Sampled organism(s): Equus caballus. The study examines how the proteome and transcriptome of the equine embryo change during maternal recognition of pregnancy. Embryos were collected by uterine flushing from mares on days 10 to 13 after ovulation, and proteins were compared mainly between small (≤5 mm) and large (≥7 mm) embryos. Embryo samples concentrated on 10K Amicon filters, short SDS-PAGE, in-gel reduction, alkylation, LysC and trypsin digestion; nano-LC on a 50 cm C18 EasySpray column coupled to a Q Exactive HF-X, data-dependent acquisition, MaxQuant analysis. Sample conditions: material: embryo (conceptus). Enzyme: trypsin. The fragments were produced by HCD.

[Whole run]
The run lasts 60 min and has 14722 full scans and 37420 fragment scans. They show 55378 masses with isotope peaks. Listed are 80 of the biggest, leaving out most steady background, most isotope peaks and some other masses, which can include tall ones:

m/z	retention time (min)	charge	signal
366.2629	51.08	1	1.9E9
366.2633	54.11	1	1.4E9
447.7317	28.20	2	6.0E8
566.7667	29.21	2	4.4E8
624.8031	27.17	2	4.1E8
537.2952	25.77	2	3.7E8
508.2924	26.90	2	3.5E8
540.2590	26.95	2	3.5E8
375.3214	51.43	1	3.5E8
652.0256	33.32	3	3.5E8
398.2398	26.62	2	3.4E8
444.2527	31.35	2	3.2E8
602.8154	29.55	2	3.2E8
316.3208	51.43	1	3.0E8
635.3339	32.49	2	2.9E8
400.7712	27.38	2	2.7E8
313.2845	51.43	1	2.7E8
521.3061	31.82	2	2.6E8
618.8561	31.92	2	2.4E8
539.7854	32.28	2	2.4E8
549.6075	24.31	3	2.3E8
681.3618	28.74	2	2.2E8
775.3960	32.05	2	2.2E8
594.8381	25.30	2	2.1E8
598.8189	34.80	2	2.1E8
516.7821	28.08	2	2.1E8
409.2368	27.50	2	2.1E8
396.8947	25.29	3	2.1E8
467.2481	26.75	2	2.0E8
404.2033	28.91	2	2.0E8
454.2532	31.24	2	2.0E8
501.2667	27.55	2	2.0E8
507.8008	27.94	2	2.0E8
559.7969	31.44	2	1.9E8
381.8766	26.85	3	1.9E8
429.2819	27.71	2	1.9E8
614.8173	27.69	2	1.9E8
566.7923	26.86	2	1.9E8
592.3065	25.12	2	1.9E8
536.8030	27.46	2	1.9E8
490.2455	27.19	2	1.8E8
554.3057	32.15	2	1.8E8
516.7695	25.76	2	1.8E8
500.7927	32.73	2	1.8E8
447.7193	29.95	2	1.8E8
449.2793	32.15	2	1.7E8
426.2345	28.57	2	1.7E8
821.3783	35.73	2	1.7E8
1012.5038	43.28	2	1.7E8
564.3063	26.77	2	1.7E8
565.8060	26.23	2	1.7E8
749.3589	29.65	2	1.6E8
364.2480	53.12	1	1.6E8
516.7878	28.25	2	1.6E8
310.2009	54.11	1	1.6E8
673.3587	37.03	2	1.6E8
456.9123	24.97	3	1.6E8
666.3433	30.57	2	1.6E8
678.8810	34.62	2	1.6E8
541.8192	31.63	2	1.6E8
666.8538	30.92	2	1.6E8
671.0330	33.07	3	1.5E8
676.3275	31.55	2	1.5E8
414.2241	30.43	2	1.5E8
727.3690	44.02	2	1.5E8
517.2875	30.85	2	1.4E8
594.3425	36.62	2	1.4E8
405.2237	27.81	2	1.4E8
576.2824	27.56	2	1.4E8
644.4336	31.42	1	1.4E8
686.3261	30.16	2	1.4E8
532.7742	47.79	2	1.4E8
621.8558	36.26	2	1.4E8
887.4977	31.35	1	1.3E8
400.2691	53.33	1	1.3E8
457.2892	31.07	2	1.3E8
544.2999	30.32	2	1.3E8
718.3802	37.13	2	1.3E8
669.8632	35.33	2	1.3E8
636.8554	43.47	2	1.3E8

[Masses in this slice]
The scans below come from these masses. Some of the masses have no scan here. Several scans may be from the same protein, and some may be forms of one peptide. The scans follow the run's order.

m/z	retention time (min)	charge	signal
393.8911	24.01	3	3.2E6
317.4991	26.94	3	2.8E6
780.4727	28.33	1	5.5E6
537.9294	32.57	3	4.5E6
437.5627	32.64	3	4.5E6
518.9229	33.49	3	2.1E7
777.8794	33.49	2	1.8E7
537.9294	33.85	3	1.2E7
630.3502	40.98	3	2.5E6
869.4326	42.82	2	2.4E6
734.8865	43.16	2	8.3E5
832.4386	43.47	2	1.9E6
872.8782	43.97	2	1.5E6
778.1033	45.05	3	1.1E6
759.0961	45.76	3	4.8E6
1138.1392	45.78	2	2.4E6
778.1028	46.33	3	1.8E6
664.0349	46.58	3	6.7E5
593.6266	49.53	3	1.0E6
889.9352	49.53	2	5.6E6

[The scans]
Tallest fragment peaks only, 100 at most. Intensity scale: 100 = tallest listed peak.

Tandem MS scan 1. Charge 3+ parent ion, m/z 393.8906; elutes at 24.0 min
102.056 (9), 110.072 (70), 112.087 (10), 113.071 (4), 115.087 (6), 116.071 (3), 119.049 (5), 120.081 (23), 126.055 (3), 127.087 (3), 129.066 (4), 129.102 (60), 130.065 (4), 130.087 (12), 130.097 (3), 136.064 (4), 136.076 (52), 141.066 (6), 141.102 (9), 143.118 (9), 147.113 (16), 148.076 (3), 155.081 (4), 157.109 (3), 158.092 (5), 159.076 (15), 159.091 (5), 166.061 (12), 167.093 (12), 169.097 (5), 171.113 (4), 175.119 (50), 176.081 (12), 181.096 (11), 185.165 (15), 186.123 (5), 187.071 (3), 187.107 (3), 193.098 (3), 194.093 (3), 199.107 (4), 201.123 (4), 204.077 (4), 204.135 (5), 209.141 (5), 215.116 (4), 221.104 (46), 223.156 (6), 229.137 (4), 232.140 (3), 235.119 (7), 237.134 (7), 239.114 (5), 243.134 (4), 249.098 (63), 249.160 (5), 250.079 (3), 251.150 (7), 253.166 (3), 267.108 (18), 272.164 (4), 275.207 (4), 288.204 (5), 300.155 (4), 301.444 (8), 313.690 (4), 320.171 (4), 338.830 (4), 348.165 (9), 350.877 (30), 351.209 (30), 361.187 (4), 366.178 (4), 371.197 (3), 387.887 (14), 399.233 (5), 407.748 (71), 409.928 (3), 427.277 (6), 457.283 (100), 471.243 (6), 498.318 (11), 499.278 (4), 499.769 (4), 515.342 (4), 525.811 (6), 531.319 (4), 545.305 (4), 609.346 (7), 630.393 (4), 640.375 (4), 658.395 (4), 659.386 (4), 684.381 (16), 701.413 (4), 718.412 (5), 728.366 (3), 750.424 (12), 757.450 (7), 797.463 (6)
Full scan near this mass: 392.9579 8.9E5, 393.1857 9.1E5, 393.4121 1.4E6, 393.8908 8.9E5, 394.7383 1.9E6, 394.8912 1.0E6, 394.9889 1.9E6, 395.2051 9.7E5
Candidates:
#1 EHVIE(+57.02)ALRR [90%]
Source protein: Ribosomal protein L10 (RPL10, F7AYR2)
Fragment ions: y7^2 457.283, y6^2 407.748, imm(H) 110.072, b2-H2O 249.098, y1 175.119, y5^2 351.209, y8^3 350.877, b2 267.108, y5-NH3 684.381, parent-H2O^3 387.887, y4-NH3 498.318, imm(R-NH3) 112.087, a1 102.056, b3-H2O 348.165, HV internal 237.134, y3-NH3 427.277, y6-NH3 797.463, y8^2 525.811, HV-CO internal 209.141, y6-NH3^2 399.233, y1-NH3 158.092, a2 239.114, y5 701.413, IE(+57.02) internal 300.155, b3 366.178, y4 515.342, y1-H2O 157.109

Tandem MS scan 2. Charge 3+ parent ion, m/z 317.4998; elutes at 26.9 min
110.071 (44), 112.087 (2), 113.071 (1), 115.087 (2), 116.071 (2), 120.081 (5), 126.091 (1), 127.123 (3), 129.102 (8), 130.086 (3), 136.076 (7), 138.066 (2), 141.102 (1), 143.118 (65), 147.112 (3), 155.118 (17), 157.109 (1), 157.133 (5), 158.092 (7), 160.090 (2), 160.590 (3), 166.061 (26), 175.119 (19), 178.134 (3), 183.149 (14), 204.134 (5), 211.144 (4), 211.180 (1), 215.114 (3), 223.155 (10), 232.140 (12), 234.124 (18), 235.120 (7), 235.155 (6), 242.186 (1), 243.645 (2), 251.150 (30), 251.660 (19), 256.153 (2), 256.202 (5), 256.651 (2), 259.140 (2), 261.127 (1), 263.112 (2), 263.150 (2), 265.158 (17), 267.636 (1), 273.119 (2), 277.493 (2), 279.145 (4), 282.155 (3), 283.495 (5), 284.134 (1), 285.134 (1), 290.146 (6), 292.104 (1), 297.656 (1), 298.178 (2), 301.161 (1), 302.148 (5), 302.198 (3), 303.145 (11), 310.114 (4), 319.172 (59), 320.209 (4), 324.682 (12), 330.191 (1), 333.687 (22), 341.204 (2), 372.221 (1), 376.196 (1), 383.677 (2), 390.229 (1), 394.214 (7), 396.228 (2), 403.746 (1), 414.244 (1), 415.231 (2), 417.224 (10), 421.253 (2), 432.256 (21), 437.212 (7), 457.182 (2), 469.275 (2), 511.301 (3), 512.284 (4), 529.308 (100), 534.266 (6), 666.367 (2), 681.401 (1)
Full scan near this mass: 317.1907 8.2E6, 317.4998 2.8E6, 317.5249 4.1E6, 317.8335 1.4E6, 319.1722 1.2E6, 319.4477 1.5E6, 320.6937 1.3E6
Candidates:
#1 YRPPFDR [90%]
Source protein: 3 beta-hydroxysteroid dehydrogenase/Delta 5-->4-isomerase (HSD3B, O46516)
Fragment ions: y1 175.119, b2-NH3 303.145, b3 417.224, imm(Y) 136.076, y1-NH3 158.092, y3 437.212, y6^2 394.214, y2 290.146, y4 534.266, imm(F) 120.081, b2^2 160.590, imm(R-NH3) 112.087, y2-NH3 273.119, y1-H2O 157.109, y4^2 267.636

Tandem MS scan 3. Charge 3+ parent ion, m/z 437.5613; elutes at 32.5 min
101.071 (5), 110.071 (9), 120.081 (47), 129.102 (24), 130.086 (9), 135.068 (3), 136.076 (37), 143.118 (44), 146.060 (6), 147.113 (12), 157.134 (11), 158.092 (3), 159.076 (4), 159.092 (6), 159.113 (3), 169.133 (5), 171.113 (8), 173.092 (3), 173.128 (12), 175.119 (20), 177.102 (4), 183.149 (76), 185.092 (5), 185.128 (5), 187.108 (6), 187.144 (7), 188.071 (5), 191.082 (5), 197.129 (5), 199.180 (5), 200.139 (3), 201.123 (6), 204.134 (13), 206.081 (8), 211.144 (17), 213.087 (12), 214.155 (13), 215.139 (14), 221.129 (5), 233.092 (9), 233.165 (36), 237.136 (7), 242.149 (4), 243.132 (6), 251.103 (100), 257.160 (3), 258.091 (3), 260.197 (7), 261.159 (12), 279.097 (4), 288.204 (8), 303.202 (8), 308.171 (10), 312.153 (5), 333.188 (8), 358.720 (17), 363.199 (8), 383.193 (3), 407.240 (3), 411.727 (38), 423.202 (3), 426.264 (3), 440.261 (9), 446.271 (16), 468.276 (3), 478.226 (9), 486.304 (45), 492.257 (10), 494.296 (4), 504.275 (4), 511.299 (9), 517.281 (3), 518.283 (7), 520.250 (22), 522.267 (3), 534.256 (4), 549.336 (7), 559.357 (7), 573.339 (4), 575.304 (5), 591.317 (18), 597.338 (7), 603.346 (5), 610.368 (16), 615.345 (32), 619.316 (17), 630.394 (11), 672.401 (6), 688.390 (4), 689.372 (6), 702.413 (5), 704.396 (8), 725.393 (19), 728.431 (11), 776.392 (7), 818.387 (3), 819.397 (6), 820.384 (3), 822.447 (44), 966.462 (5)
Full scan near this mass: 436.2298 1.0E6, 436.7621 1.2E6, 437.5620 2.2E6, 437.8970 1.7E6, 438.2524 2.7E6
Candidates:
#1 DYPLPDVAH(+57.02)VK [40%]
#2 DYPLPDVAHVK(+57.02) [15%]
Too few site-determining ions to place the modification firmly.
Source protein: Cytochrome c oxidase subunit 4 isoform 1, mitochondrial (COX4I1, F6ZKC8), if the peptide is right
Fragment ions (first sequence): a2 251.103, y7 822.447, y7^2 411.727, imm(Y) 136.076, y1-H2O 129.102, y6 725.393, y5 610.368, y1 147.113, y3 440.261, imm(H) 110.071, y1-NH3 130.086, y4 511.299, y6^2 363.199, PDV internal 312.153, b2 279.097, PDVA internal 383.193

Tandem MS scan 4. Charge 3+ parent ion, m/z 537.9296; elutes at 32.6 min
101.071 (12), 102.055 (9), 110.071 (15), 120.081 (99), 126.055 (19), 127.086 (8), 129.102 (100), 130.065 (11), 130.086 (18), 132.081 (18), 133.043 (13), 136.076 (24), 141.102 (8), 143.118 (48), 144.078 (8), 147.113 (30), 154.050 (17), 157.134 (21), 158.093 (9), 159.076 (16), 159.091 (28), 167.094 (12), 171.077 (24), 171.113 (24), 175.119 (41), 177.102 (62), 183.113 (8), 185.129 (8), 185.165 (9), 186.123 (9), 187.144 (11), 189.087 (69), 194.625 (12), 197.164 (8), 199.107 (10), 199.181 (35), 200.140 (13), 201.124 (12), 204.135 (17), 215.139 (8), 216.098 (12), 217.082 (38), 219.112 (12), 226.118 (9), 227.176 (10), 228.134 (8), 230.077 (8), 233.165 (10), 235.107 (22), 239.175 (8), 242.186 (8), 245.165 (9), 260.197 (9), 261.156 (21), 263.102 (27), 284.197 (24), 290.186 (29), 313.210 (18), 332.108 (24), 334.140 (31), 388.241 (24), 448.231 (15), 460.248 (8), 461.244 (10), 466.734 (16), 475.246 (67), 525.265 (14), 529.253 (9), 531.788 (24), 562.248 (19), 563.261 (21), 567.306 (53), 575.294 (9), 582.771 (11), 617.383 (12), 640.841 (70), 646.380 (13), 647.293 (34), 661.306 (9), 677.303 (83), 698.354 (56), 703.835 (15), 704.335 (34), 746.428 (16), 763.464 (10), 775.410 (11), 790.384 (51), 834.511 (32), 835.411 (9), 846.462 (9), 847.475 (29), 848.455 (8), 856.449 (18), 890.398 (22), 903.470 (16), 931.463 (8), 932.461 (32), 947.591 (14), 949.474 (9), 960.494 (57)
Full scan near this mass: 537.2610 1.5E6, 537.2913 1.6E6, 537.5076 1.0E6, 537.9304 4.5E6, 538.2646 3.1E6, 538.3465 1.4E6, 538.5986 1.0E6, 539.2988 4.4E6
Candidates: not identified

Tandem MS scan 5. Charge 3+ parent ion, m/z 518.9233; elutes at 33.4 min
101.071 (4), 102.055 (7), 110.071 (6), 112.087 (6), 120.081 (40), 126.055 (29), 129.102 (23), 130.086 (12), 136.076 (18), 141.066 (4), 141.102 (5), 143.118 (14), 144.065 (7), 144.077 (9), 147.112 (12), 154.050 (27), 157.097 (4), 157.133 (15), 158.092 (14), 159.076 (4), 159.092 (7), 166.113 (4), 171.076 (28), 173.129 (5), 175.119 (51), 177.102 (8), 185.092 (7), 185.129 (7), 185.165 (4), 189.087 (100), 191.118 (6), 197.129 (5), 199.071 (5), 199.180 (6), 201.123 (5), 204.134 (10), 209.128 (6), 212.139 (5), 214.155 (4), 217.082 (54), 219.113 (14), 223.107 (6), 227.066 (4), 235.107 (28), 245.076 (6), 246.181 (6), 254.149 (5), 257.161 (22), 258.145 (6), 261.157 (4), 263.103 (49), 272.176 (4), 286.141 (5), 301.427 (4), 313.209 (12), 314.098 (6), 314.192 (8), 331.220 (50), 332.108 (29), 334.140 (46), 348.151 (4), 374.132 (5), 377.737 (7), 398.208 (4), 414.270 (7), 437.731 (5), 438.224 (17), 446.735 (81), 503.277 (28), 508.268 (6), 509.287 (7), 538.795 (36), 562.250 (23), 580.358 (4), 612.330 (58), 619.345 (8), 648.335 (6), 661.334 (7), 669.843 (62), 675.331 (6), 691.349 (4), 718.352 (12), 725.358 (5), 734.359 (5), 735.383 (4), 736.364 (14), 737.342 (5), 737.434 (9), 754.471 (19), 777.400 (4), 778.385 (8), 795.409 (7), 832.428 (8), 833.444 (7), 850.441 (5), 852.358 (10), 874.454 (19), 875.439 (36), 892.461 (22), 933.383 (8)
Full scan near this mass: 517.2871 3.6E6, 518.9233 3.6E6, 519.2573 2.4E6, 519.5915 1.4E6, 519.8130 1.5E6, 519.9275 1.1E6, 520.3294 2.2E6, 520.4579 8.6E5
Candidates:
#1 SEDFALPSYVDRR [99%]
Source protein: Cytochrome c oxidase subunit 4 isoform 1, mitochondrial (COX4I1, F6ZKC8)
Fragment ions: a2 189.087, y7^2 446.735, y11^2 669.843, y10^2 612.330, b2 217.082, y1 175.119, y2 331.220, DF internal 263.103, DFA internal 334.140, imm(F) 120.081, y9^2 538.795, y7-NH3 875.439, b3 332.108, y8^2 503.277, DF-CO internal 235.107, PSYVD internal 562.250, y7 892.461, y7-H2O 874.454, imm(Y) 136.076, y7-NH3^2 438.224, AL-CO internal 157.133, FA internal 219.113, y1-NH3 158.092, PSYVDR internal 718.352, y2-H2O 313.209, y2-NH3 314.192, y6-NH3 778.385, PS internal 185.092, AL internal 185.129, y6 795.409, y11-NH3^2 661.334, imm(E) 102.055, FA-CO internal 191.118, imm(R-NH3) 112.087, b3-H2O 314.098, ED internal 245.076, y7-H2O^2 437.731, b2-H2O 199.071, y12-H2O^2 725.358, y12^2 734.359, ED-H2O internal 227.066, PS-CO internal 157.097, y5-NH3 691.349, y2^2 166.113, y6^2 398.208, y6-H2O 777.400

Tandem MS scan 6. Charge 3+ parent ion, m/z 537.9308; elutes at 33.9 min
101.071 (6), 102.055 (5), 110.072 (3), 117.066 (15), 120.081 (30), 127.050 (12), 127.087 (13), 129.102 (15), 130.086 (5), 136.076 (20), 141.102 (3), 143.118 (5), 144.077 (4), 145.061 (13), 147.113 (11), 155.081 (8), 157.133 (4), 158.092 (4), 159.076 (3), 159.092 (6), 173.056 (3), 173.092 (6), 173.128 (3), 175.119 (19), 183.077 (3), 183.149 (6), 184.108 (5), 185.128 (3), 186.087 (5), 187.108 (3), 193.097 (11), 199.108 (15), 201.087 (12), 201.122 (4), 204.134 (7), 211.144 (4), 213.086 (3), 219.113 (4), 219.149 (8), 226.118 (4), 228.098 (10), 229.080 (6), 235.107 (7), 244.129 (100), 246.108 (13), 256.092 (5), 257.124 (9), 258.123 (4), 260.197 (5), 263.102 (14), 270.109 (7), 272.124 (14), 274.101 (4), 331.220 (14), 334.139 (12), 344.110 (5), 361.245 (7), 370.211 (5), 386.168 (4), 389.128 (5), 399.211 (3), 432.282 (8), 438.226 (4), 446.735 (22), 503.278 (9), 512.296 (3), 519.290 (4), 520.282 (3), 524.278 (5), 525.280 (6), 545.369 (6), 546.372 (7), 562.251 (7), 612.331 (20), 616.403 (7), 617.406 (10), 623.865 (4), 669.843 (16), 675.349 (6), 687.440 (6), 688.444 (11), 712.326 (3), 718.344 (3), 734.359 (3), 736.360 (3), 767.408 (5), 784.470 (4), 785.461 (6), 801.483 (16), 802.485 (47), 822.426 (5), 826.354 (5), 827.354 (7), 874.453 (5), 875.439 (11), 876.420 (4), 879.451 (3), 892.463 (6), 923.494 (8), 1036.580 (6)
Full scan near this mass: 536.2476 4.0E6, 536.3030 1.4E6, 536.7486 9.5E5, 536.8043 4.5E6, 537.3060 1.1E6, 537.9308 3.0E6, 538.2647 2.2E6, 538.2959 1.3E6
Against scan 5, the neutral mass is about 57.02 Da heavier. Shared peaks include scan 5's y1, y2, y7, y7^2, y8^2, y10^2, y11^2 and y12^2. Shifted by that mass: scan 5's b2 to 274.101, b3 to 389.128.
Candidates:
#1 (+57.02)-SEDFALPSYVDRR [80%]
#2 SE(+57.02)DFALPSYVDRR [10%]
Too few site-determining ions to place the modification firmly.
Source protein: Cytochrome c oxidase subunit 4 isoform 1, mitochondrial (COX4I1, F6ZKC8)
Fragment ions (first sequence): imm(F) 120.081, y7^2 446.735, y10^2 612.331, imm(Y) 136.076, y1 175.119, y11^2 669.843, a1 117.066, y2 331.220, b1 145.061, a2 246.108, DFA internal 334.139, y7-NH3 875.439, y8^2 503.278, PSYVD internal 562.251, y7 892.463, b2-H2O 256.092, y7-H2O 874.453, imm(E) 102.055, b3 389.128, y7-NH3^2 438.226, b2 274.101, y1-NH3 158.092, y12^2 734.359

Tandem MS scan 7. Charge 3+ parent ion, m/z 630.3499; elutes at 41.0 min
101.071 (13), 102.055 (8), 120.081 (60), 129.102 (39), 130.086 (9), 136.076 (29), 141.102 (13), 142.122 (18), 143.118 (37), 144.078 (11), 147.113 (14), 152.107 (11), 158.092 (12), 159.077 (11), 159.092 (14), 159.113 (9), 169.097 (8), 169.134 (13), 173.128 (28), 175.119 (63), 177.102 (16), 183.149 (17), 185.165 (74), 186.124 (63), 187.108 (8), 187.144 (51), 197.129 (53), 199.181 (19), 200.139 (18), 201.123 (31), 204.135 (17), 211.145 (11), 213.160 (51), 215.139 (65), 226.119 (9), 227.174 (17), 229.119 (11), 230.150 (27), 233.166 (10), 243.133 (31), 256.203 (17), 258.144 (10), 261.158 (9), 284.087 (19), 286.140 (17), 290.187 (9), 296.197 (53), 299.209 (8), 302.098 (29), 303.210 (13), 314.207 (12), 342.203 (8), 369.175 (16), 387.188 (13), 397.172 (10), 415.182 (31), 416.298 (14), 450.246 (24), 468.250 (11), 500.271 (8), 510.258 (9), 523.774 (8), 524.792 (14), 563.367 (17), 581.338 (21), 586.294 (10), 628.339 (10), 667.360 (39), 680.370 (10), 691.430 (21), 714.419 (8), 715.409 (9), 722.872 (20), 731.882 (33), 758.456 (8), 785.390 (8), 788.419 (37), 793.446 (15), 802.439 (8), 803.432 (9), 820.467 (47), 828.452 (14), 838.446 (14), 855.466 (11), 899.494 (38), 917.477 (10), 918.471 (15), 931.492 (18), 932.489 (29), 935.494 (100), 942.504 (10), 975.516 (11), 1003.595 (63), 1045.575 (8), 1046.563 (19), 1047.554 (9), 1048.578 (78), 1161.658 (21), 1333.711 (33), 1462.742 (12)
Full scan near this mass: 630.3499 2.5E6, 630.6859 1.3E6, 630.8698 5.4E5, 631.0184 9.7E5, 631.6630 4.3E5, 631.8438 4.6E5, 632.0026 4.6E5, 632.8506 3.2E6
Candidates:
#1 LTVLEGDILDEQFLKR [99%]
Source protein: 3 beta-hydroxysteroid dehydrogenase/Delta 5-->4-isomerase (HSD3B, O46516)
Fragment ions: y7 935.494, y8 1048.578, VL-CO internal 185.165, b2 215.139, y1 175.119, imm(F) 120.081, b3-H2O 296.197, b2-H2O 197.129, VL internal 213.160, a2 187.144, y6 820.467, y11^2 667.360, y13^2 788.419, y12^2 731.882, y11 1333.711, LEGD internal 415.182, LE internal 243.133, TV internal 201.123, EGD internal 302.098, TV-CO internal 173.128, y5 691.430, y9 1161.658, y9^2 581.338, y12-H2O^2 722.872, IL-CO internal 199.181, EGD-H2O internal 284.087, y3-NH3^2 200.139, GDI internal 286.140, y4 563.367, IL internal 227.174, y7-NH3 918.471, y3 416.298, y8^2 524.792, y2 303.210, imm(Q) 101.071, y1-NH3 158.092, b3 314.207, y12 1462.742, y7^2 468.250, DI internal 229.119, FL-CO internal 233.166, y7-H2O 917.477, FL internal 261.158, y6-NH3 803.432, imm(E) 102.055, VLE internal 342.203

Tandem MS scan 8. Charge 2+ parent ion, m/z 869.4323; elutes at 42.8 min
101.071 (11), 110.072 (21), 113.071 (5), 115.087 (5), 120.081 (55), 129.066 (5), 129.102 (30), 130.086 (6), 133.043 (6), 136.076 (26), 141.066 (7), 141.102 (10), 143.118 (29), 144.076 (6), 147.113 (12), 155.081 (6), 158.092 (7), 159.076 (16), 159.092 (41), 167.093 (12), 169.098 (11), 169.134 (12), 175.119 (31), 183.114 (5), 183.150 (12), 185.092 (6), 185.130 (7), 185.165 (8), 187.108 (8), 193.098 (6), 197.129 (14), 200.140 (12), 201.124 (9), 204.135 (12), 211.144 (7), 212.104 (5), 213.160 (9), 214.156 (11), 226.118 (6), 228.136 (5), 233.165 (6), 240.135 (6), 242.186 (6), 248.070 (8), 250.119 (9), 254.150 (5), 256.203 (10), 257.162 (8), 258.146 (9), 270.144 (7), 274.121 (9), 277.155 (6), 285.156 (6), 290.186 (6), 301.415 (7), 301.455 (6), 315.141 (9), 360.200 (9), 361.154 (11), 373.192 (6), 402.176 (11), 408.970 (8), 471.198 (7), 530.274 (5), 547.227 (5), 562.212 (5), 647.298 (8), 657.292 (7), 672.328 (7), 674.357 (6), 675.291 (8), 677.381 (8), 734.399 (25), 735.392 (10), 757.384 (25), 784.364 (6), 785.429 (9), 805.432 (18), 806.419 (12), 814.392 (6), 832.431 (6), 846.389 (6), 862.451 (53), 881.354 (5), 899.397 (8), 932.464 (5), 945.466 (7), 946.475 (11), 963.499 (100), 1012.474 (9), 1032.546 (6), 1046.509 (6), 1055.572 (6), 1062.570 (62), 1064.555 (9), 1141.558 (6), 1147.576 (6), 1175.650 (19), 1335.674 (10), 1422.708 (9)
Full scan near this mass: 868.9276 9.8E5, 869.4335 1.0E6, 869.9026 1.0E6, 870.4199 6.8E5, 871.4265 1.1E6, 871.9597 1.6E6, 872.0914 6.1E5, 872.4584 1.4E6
Candidates:
#1 AGWSC(+57.02)LVTGAGGFLGQR picked at isotope +1 [99%]
Source protein: 3 beta-hydroxysteroid dehydrogenase/Delta 5-->4-isomerase (HSD3B, O46516)
Fragment ions: y10 963.499, y11 1062.570, imm(F) 120.081, y9 862.451, imm(W) 159.092, y1 175.119, y7 734.399, y12 1175.650, y8 805.432, TG internal 159.076, b4 402.176, SC(+57.02)L internal 361.154, a2 101.071, y10-NH3 946.475, y13 1335.674, C(+57.02)L internal 274.121, y3 360.200, y14 1422.708, VTG internal 258.146, VT internal 201.124, b3 315.141, LV internal 213.160, LV-CO internal 185.165, a6 647.298, y6 677.381, b6 675.291, SC(+57.02) internal 248.070, y1-NH3 158.092, TG-H2O internal 141.066, b6-H2O 657.292, imm(C(cam)) 133.043, C(+57.02)LV internal 373.192, VTG-H2O internal 240.135, b2 129.066, b5 562.212, VT-H2O internal 183.114

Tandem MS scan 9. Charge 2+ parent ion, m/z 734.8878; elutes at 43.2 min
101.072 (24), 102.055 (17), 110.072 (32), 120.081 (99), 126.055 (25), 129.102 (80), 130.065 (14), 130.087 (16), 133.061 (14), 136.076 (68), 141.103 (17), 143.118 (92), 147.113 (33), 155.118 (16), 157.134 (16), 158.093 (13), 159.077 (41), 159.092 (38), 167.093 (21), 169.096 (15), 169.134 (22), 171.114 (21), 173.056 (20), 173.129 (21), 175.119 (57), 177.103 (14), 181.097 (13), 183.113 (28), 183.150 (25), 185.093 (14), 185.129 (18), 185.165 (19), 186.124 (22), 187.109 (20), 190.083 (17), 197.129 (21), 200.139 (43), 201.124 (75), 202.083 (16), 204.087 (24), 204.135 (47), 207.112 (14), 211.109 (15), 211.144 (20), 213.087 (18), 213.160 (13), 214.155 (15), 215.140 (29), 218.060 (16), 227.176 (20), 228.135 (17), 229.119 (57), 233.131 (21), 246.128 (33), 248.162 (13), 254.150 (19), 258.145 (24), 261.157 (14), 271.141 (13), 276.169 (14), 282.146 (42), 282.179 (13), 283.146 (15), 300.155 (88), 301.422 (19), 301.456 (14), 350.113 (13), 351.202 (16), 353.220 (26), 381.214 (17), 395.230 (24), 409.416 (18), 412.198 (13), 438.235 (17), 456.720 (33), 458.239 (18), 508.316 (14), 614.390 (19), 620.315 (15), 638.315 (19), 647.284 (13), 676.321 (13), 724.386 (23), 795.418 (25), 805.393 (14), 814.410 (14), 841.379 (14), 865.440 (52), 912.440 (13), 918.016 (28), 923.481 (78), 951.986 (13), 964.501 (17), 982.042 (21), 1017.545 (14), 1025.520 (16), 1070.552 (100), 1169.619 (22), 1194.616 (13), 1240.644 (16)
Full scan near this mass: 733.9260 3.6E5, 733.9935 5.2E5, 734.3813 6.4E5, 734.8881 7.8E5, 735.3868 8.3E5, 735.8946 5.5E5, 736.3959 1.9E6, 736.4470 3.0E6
Candidates:
#1 EVAVFGAASELFTK [99%]
Source protein: Hydroxymethylglutaryl-CoA lyase, mitochondrial (HMGCL, A0A3Q2HV64)
Fragment ions: y10 1070.552, imm(F) 120.081, b3 300.155, y1-H2O 129.102, y9 923.481, a2 201.124, b2 229.119, b3-H2O 282.146, y1 147.113, y7 795.418, y3 395.230, y6 724.386, y11 1169.619, b4-H2O 381.214, a1 102.055, y1-NH3 130.087, y12 1240.644, b2-H2O 211.109, b9-H2O 814.410, y4 508.316, y2 248.162

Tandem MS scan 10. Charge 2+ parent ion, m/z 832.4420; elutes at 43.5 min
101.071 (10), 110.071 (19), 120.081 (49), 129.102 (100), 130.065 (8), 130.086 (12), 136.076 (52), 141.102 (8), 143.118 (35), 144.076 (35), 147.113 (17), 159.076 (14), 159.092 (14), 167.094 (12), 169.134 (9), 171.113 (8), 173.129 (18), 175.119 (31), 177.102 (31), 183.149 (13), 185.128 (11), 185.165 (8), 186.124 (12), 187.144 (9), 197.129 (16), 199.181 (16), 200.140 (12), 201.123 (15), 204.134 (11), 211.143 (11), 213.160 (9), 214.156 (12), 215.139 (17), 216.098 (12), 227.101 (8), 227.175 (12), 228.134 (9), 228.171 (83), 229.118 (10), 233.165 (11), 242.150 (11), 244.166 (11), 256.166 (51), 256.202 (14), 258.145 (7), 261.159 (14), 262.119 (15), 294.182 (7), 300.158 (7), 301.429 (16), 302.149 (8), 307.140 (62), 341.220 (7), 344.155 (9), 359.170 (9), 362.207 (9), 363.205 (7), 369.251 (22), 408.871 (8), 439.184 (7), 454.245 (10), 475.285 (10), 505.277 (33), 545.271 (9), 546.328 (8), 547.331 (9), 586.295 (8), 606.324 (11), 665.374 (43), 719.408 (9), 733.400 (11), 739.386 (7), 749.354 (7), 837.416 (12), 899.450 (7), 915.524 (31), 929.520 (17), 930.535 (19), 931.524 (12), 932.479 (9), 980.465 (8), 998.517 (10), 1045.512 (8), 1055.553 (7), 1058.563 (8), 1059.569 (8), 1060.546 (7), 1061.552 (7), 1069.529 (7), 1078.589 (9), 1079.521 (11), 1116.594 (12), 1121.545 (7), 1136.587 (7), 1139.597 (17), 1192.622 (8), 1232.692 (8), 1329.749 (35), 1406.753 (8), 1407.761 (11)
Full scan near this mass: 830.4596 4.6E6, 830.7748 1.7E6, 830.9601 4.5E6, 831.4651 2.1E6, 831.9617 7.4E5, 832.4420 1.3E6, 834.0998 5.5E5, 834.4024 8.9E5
Candidates:
#1 (+57.02)-FPGINYPVLTPNFK [70%]
Source protein: Hydroxymethylglutaryl-CoA lyase, mitochondrial (HMGCL, A0A3Q2HV64), if the peptide is right
Fragment ions: y1-H2O 129.102, imm(Y) 136.076, imm(F) 120.081, y4 505.277, a1 177.102, y8 915.524, y1 147.113, y1-NH3 130.086, y5 606.324, b4-H2O 454.245, y6 719.408, b3 359.170, y9 1078.589, PGINY internal 545.271, b5 586.295, y10 1192.622, b9+i 1059.569, b9 1058.563, b2 302.149, b6 749.354, y2 294.182, y9-NH3 1061.552

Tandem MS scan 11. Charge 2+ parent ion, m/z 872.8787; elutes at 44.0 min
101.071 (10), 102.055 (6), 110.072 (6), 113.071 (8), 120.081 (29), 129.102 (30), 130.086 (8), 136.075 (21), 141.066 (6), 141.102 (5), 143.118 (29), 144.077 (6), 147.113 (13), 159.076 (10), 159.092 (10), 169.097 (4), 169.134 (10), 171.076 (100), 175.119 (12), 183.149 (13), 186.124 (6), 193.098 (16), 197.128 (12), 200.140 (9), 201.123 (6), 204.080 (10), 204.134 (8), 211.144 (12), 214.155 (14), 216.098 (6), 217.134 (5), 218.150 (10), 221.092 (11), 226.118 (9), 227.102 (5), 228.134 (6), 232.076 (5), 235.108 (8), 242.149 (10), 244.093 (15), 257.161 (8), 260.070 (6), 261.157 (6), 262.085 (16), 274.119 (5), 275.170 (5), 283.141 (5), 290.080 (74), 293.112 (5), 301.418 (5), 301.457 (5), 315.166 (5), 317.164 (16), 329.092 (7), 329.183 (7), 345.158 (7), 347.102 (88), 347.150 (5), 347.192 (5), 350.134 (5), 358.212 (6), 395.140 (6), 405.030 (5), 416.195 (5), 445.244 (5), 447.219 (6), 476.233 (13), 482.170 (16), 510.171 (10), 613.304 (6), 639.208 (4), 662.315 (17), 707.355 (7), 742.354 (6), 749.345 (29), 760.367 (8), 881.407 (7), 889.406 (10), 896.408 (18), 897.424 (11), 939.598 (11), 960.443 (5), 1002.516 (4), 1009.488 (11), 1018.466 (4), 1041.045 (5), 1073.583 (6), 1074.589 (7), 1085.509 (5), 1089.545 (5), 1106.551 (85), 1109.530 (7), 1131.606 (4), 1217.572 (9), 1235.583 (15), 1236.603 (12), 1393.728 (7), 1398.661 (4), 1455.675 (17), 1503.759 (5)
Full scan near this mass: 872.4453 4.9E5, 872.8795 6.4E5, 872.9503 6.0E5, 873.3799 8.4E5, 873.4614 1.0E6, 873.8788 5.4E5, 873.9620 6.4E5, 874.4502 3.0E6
Candidates:
#1 (+43.01)-DMGYEPLFSWEEAK [80%]
Source protein: 3 beta-hydroxysteroid dehydrogenase/Delta 5-->4-isomerase (HSD3B, O46516), if the peptide is right
Fragment ions: b3 347.102, y9 1106.551, b2 290.080, y1-H2O 129.102, imm(F) 120.081, y6 749.345, imm(Y) 136.075, y7 896.408, y5 662.315, y12 1455.675, a2 262.085, GY-CO internal 193.098, a4 482.170, y10 1235.583, y1 147.113, y4 476.233, PL-CO internal 183.149, PL internal 211.144, GY internal 221.092, y8 1009.488, imm(W) 159.092, y2 218.150, b4 510.171, y2-H2O 200.140, y10-H2O 1217.572, PLFSWE internal 760.367, FS internal 235.108, y1-NH3 130.086, y3-H2O 329.183, b3-H2O 329.092, LF internal 261.157, imm(E) 102.055, y2-NH3 201.123, PLF internal 358.212, PLFS internal 445.244, SW internal 274.119, y3 347.192, YE internal 293.112, GYE internal 350.134, EP internal 227.102, y11 1398.661, b5 639.208

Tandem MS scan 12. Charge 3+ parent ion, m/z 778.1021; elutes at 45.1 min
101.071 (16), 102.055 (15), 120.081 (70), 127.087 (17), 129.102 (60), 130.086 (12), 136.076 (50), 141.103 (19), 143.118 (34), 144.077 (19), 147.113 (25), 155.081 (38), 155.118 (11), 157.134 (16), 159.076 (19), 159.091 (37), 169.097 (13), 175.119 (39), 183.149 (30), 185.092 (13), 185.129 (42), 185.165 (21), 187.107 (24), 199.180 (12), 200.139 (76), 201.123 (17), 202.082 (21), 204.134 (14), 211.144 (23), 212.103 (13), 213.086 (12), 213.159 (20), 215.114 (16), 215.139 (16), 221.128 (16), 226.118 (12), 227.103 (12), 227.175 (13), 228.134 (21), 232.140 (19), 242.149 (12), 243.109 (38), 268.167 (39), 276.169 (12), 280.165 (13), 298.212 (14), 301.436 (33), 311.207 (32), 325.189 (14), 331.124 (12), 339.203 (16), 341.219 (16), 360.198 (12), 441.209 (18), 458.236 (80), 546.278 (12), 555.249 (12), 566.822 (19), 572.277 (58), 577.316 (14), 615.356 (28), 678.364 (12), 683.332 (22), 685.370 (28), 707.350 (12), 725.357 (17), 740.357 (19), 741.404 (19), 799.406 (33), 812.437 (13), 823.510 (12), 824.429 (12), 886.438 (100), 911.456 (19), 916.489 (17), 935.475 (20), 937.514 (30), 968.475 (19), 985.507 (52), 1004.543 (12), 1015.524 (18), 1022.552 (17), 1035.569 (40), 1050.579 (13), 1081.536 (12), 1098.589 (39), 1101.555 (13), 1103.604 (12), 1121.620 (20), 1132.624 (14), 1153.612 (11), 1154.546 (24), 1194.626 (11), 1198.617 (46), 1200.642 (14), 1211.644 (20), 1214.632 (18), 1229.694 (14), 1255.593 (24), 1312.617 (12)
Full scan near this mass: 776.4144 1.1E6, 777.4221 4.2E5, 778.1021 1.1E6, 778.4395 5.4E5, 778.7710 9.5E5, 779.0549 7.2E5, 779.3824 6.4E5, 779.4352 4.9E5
Candidates:
#1 IALPGLAGAGNSVLLVSNLNPE(+57.02)R [70%]
Source protein: Polypyrimidine tract-binding protein 1 (PTBP1, A0A9L0S312), if the peptide is right
Fragment ions: y7 886.438, y3 458.236, y4 572.277, y8 985.507, b2 185.129, y1 175.119, LPG internal 268.167, y9 1098.589, AGN internal 243.109, y6 799.406, y5 685.370, b13 1121.620, y8-NH3 968.475, y3-NH3 441.209, b12 1022.552, ALPG internal 339.203, a2 157.134, LNP internal 325.189, b3 298.212, GLA internal 242.149, y4-NH3 555.249, b12-H2O 1004.543

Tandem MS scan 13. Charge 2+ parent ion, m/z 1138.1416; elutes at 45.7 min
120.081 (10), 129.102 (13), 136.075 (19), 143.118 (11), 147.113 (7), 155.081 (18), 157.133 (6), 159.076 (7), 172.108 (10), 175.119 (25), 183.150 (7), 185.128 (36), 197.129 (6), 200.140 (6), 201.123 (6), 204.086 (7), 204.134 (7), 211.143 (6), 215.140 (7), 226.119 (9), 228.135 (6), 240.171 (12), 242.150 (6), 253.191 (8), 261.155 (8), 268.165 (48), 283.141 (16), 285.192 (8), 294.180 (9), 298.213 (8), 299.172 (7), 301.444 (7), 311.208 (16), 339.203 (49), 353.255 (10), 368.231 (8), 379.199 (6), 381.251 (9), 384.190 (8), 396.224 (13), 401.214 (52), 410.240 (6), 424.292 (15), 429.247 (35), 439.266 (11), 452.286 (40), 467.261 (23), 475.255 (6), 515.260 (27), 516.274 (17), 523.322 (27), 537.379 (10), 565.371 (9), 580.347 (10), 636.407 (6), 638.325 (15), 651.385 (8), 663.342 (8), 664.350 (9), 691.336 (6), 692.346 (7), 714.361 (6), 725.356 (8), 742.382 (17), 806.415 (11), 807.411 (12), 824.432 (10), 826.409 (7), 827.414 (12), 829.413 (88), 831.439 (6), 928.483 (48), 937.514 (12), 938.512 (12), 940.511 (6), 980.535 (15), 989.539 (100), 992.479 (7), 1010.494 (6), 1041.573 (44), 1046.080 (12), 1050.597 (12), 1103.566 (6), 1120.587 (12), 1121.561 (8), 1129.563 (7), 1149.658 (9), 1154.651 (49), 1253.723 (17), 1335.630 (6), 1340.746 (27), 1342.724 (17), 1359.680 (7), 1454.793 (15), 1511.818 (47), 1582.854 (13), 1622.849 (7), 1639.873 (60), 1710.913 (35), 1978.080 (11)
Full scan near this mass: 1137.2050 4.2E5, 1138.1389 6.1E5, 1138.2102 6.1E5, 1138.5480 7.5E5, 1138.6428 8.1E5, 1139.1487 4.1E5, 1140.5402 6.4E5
Candidates:
#1 IALPGLAGAGNSVLLVSNLNPER [99%]
Source protein: Polypyrimidine tract-binding protein 1 (PTBP1, A0A9L0S312)
Fragment ions: y20^2 989.539, y7 829.413, y16 1639.873, y3 401.214, y10 1154.651, ALPG internal 339.203, y8 928.483, LPG internal 268.165, y14 1511.818, y9 1041.573, b5 452.286, b2 185.128, y17 1710.913, y4 515.260, y12 1340.746, y1 175.119, PGLAGA internal 467.261, PG internal 155.081, y6 742.382, y11 1253.723, y20-H2O^2 980.535, y13 1454.793, a5 424.292, PGLAG internal 396.224, y15 1582.854, y21^2 1046.080, y20 1978.080, a6 537.379, LPGL internal 381.251, b6 565.371, y6-NH3 725.356, b3 298.213, y3-NH3 384.190, y16-NH3 1622.849, GLAG internal 299.172, LP-CO internal 183.150, LP internal 211.143, NL-CO internal 200.140, a2 157.133, NL internal 228.135, b7 636.407, GLA internal 242.150

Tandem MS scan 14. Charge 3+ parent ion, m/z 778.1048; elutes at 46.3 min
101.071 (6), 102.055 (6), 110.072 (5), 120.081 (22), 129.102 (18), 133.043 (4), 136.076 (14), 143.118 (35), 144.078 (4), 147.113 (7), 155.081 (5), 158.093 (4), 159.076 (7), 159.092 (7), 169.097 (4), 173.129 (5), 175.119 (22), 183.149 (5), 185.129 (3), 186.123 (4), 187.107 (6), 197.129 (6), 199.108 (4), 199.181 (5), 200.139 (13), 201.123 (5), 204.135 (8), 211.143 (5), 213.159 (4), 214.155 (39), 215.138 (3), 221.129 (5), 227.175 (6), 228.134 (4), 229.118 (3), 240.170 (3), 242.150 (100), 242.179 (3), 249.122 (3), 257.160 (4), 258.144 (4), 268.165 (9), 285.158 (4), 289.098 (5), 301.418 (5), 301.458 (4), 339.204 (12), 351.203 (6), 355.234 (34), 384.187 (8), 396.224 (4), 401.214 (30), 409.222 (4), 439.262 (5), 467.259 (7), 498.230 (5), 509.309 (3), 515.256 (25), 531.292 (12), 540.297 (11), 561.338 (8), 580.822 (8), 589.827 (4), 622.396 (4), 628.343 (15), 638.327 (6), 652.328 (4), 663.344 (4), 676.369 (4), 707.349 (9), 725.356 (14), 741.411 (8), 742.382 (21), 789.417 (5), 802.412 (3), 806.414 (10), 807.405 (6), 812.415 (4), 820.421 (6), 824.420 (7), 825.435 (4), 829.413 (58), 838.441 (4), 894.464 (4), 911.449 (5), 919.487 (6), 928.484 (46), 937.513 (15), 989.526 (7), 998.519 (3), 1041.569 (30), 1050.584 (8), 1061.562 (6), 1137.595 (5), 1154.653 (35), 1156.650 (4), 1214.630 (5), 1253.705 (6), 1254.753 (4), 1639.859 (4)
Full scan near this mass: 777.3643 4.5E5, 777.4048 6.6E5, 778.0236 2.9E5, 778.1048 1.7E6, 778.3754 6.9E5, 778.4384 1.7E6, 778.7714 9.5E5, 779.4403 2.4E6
Compared with scan 13, the neutral mass is about 57.02 Da heavier. Recurring here: scan 13's y6, y7, y8, y9, y10, y11, y16 and y20^2. Moved by the same mass: that scan's b2 to 242.150, b3 to 355.234, b5 to 509.309, b6 to 622.396.
Candidates:
#1 (+57.02)-IALPGLAGAGNSVLLVSNLNPER [65%]
Source protein: Polypyrimidine tract-binding protein 1 (PTBP1, A0A9L0S312), if the peptide is right
Fragment ions: b2 242.150, y7 829.413, y8 928.484, a2 214.155, y10 1154.653, a1 143.118, b3 355.234, y9 1041.569, y3 401.214, y4 515.256, y1 175.119, y6 742.382, y5 628.343, y6-NH3 725.356, NL-CO internal 200.139, ALPG internal 339.204, LPG internal 268.165, y3-NH3 384.187, PGLAGA internal 467.259, y20^2 989.526, imm(E) 102.055, LL internal 227.175, y11 1253.705, b12-H2O 1061.562, SV internal 187.107, LP-CO internal 183.149, PG internal 155.081, y4-NH3 498.230, LL-CO internal 199.181, y8-NH3 911.449, LP internal 211.143, y1-NH3 158.093, y16 1639.859, SV-H2O internal 169.097, VL internal 213.159, NL internal 228.134, b6 622.396, PGLAG internal 396.224, AL internal 185.129, y4-H2O^2 249.122, b5 509.309

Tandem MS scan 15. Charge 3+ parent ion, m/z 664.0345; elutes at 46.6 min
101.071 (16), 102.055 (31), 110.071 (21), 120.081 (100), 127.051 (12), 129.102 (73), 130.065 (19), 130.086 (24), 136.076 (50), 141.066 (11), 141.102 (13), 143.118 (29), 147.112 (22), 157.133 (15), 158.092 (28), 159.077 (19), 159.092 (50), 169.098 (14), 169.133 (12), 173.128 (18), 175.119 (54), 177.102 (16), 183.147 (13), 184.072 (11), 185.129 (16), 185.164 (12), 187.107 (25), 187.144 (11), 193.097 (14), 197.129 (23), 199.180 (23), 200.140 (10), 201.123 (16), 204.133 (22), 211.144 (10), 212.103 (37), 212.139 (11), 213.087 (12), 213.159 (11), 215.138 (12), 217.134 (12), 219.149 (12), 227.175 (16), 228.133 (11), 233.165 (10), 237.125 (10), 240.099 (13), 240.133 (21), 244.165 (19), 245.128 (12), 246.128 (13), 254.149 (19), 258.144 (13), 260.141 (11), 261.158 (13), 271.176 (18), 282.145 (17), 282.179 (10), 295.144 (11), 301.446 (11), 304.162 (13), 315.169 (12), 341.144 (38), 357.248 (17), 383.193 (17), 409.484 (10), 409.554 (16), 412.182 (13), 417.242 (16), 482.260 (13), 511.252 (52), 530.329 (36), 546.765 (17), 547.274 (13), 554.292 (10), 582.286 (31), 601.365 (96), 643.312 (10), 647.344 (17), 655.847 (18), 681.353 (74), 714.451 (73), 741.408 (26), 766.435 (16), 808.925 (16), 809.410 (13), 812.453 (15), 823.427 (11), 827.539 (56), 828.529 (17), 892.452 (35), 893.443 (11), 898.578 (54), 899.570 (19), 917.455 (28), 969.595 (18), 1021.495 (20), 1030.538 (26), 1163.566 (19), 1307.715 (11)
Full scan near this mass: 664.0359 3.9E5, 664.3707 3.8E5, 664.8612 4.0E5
Candidates:
#1 VPEGVAGAPNEAALLALLER [99%]
Source protein: RNA-binding protein 47 (RBM47, F6SWR2)
Fragment ions: y5 601.365, b8 681.353, y6 714.451, y7 827.539, y1 175.119, y8 898.578, PEGVAG internal 511.252, PNE internal 341.144, y4 530.329, b10 892.452, imm(E) 102.055, y1-NH3 158.092, b2 197.129, b11 1021.495, b13 1163.566, b4 383.193, y3 417.242, b5 482.260, y2 304.162, APNE internal 412.182, a2 169.133, GVA internal 228.133

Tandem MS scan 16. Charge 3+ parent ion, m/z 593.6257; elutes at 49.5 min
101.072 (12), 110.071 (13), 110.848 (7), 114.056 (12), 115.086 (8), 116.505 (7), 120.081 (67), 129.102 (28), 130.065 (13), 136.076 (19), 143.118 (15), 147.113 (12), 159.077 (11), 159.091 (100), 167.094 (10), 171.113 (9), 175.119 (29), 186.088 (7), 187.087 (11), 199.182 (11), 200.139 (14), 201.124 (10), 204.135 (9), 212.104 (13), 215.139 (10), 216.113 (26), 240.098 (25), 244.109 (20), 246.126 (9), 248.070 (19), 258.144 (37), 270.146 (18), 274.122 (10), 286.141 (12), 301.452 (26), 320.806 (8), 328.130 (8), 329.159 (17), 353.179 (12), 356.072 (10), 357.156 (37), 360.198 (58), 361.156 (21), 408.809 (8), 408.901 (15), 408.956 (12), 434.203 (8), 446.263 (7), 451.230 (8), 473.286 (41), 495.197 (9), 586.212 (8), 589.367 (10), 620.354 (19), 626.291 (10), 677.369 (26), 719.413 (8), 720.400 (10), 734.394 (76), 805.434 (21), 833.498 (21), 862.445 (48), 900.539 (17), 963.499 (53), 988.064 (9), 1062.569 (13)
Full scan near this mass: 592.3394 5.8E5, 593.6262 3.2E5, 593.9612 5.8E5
Candidates:
#1 (+42.01)-AGWSC(+57.02)LVTGAGGFLGQR [99%]
Source protein: 3 beta-hydroxysteroid dehydrogenase/Delta 5-->4-isomerase (HSD3B, O46516)
Fragment ions: imm(W) 159.091, y7 734.394, imm(F) 120.081, y3 360.198, y10 963.499, y9 862.445, y4 473.286, VTG internal 258.144, b3 357.156, y1 175.119, GW-CO internal 216.113, y6 677.369, SC(+57.02)L internal 361.156, y8 805.434, GW internal 244.109, y5 620.354, SC(+57.02) internal 248.070, a3 329.159, LG-CO internal 143.118, y11 1062.569, imm(Q) 101.072, b1 114.056, TG internal 159.077, C(+57.02)L internal 274.122, VT internal 201.124, LG internal 171.113, C(+57.02)L-CO internal 246.126, b5-H2O 586.212, GQ internal 186.088

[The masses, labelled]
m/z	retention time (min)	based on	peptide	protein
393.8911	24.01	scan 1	EHVIE(+57.02)ALRR	RPL10
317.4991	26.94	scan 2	YRPPFDR	HSD3B
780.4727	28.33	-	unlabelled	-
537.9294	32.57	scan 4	unlabelled	-
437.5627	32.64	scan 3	DYPLPDVAH(+57.02)VK (only a guess)	COX4I1, if the peptide is right
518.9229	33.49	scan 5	SEDFALPSYVDRR	COX4I1
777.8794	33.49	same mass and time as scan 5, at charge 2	SEDFALPSYVDRR	COX4I1
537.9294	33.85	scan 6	(+57.02)-SEDFALPSYVDRR (site uncertain)	COX4I1
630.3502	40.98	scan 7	LTVLEGDILDEQFLKR	HSD3B
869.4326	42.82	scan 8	AGWSC(+57.02)LVTGAGGFLGQR picked at isotope +1	HSD3B
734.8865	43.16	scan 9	EVAVFGAASELFTK	HMGCL
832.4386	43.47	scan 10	(+57.02)-FPGINYPVLTPNFK (uncertain)	HMGCL, if the peptide is right
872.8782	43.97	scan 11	(+43.01)-DMGYEPLFSWEEAK (uncertain)	HSD3B, if the peptide is right
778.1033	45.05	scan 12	IALPGLAGAGNSVLLVSNLNPE(+57.02)R (uncertain)	PTBP1, if the peptide is right
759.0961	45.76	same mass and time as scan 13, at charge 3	IALPGLAGAGNSVLLVSNLNPER	PTBP1
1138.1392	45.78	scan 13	IALPGLAGAGNSVLLVSNLNPER	PTBP1
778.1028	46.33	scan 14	(+57.02)-IALPGLAGAGNSVLLVSNLNPER (uncertain)	PTBP1, if the peptide is right
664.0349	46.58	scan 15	VPEGVAGAPNEAALLALLER	RBM47
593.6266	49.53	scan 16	(+42.01)-AGWSC(+57.02)LVTGAGGFLGQR	HSD3B
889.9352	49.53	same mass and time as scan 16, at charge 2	(+42.01)-AGWSC(+57.02)LVTGAGGFLGQR	HSD3B

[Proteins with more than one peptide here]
- Scans 2, 7, 8 and 16: 3 peptides of 3 beta-hydroxysteroid dehydrogenase/Delta 5-->4-isomerase (HSD3B, O46516). These scans cover residues 2-18, 56-71 and 311-317 of its 373 residues. Scan 11 may belong here too.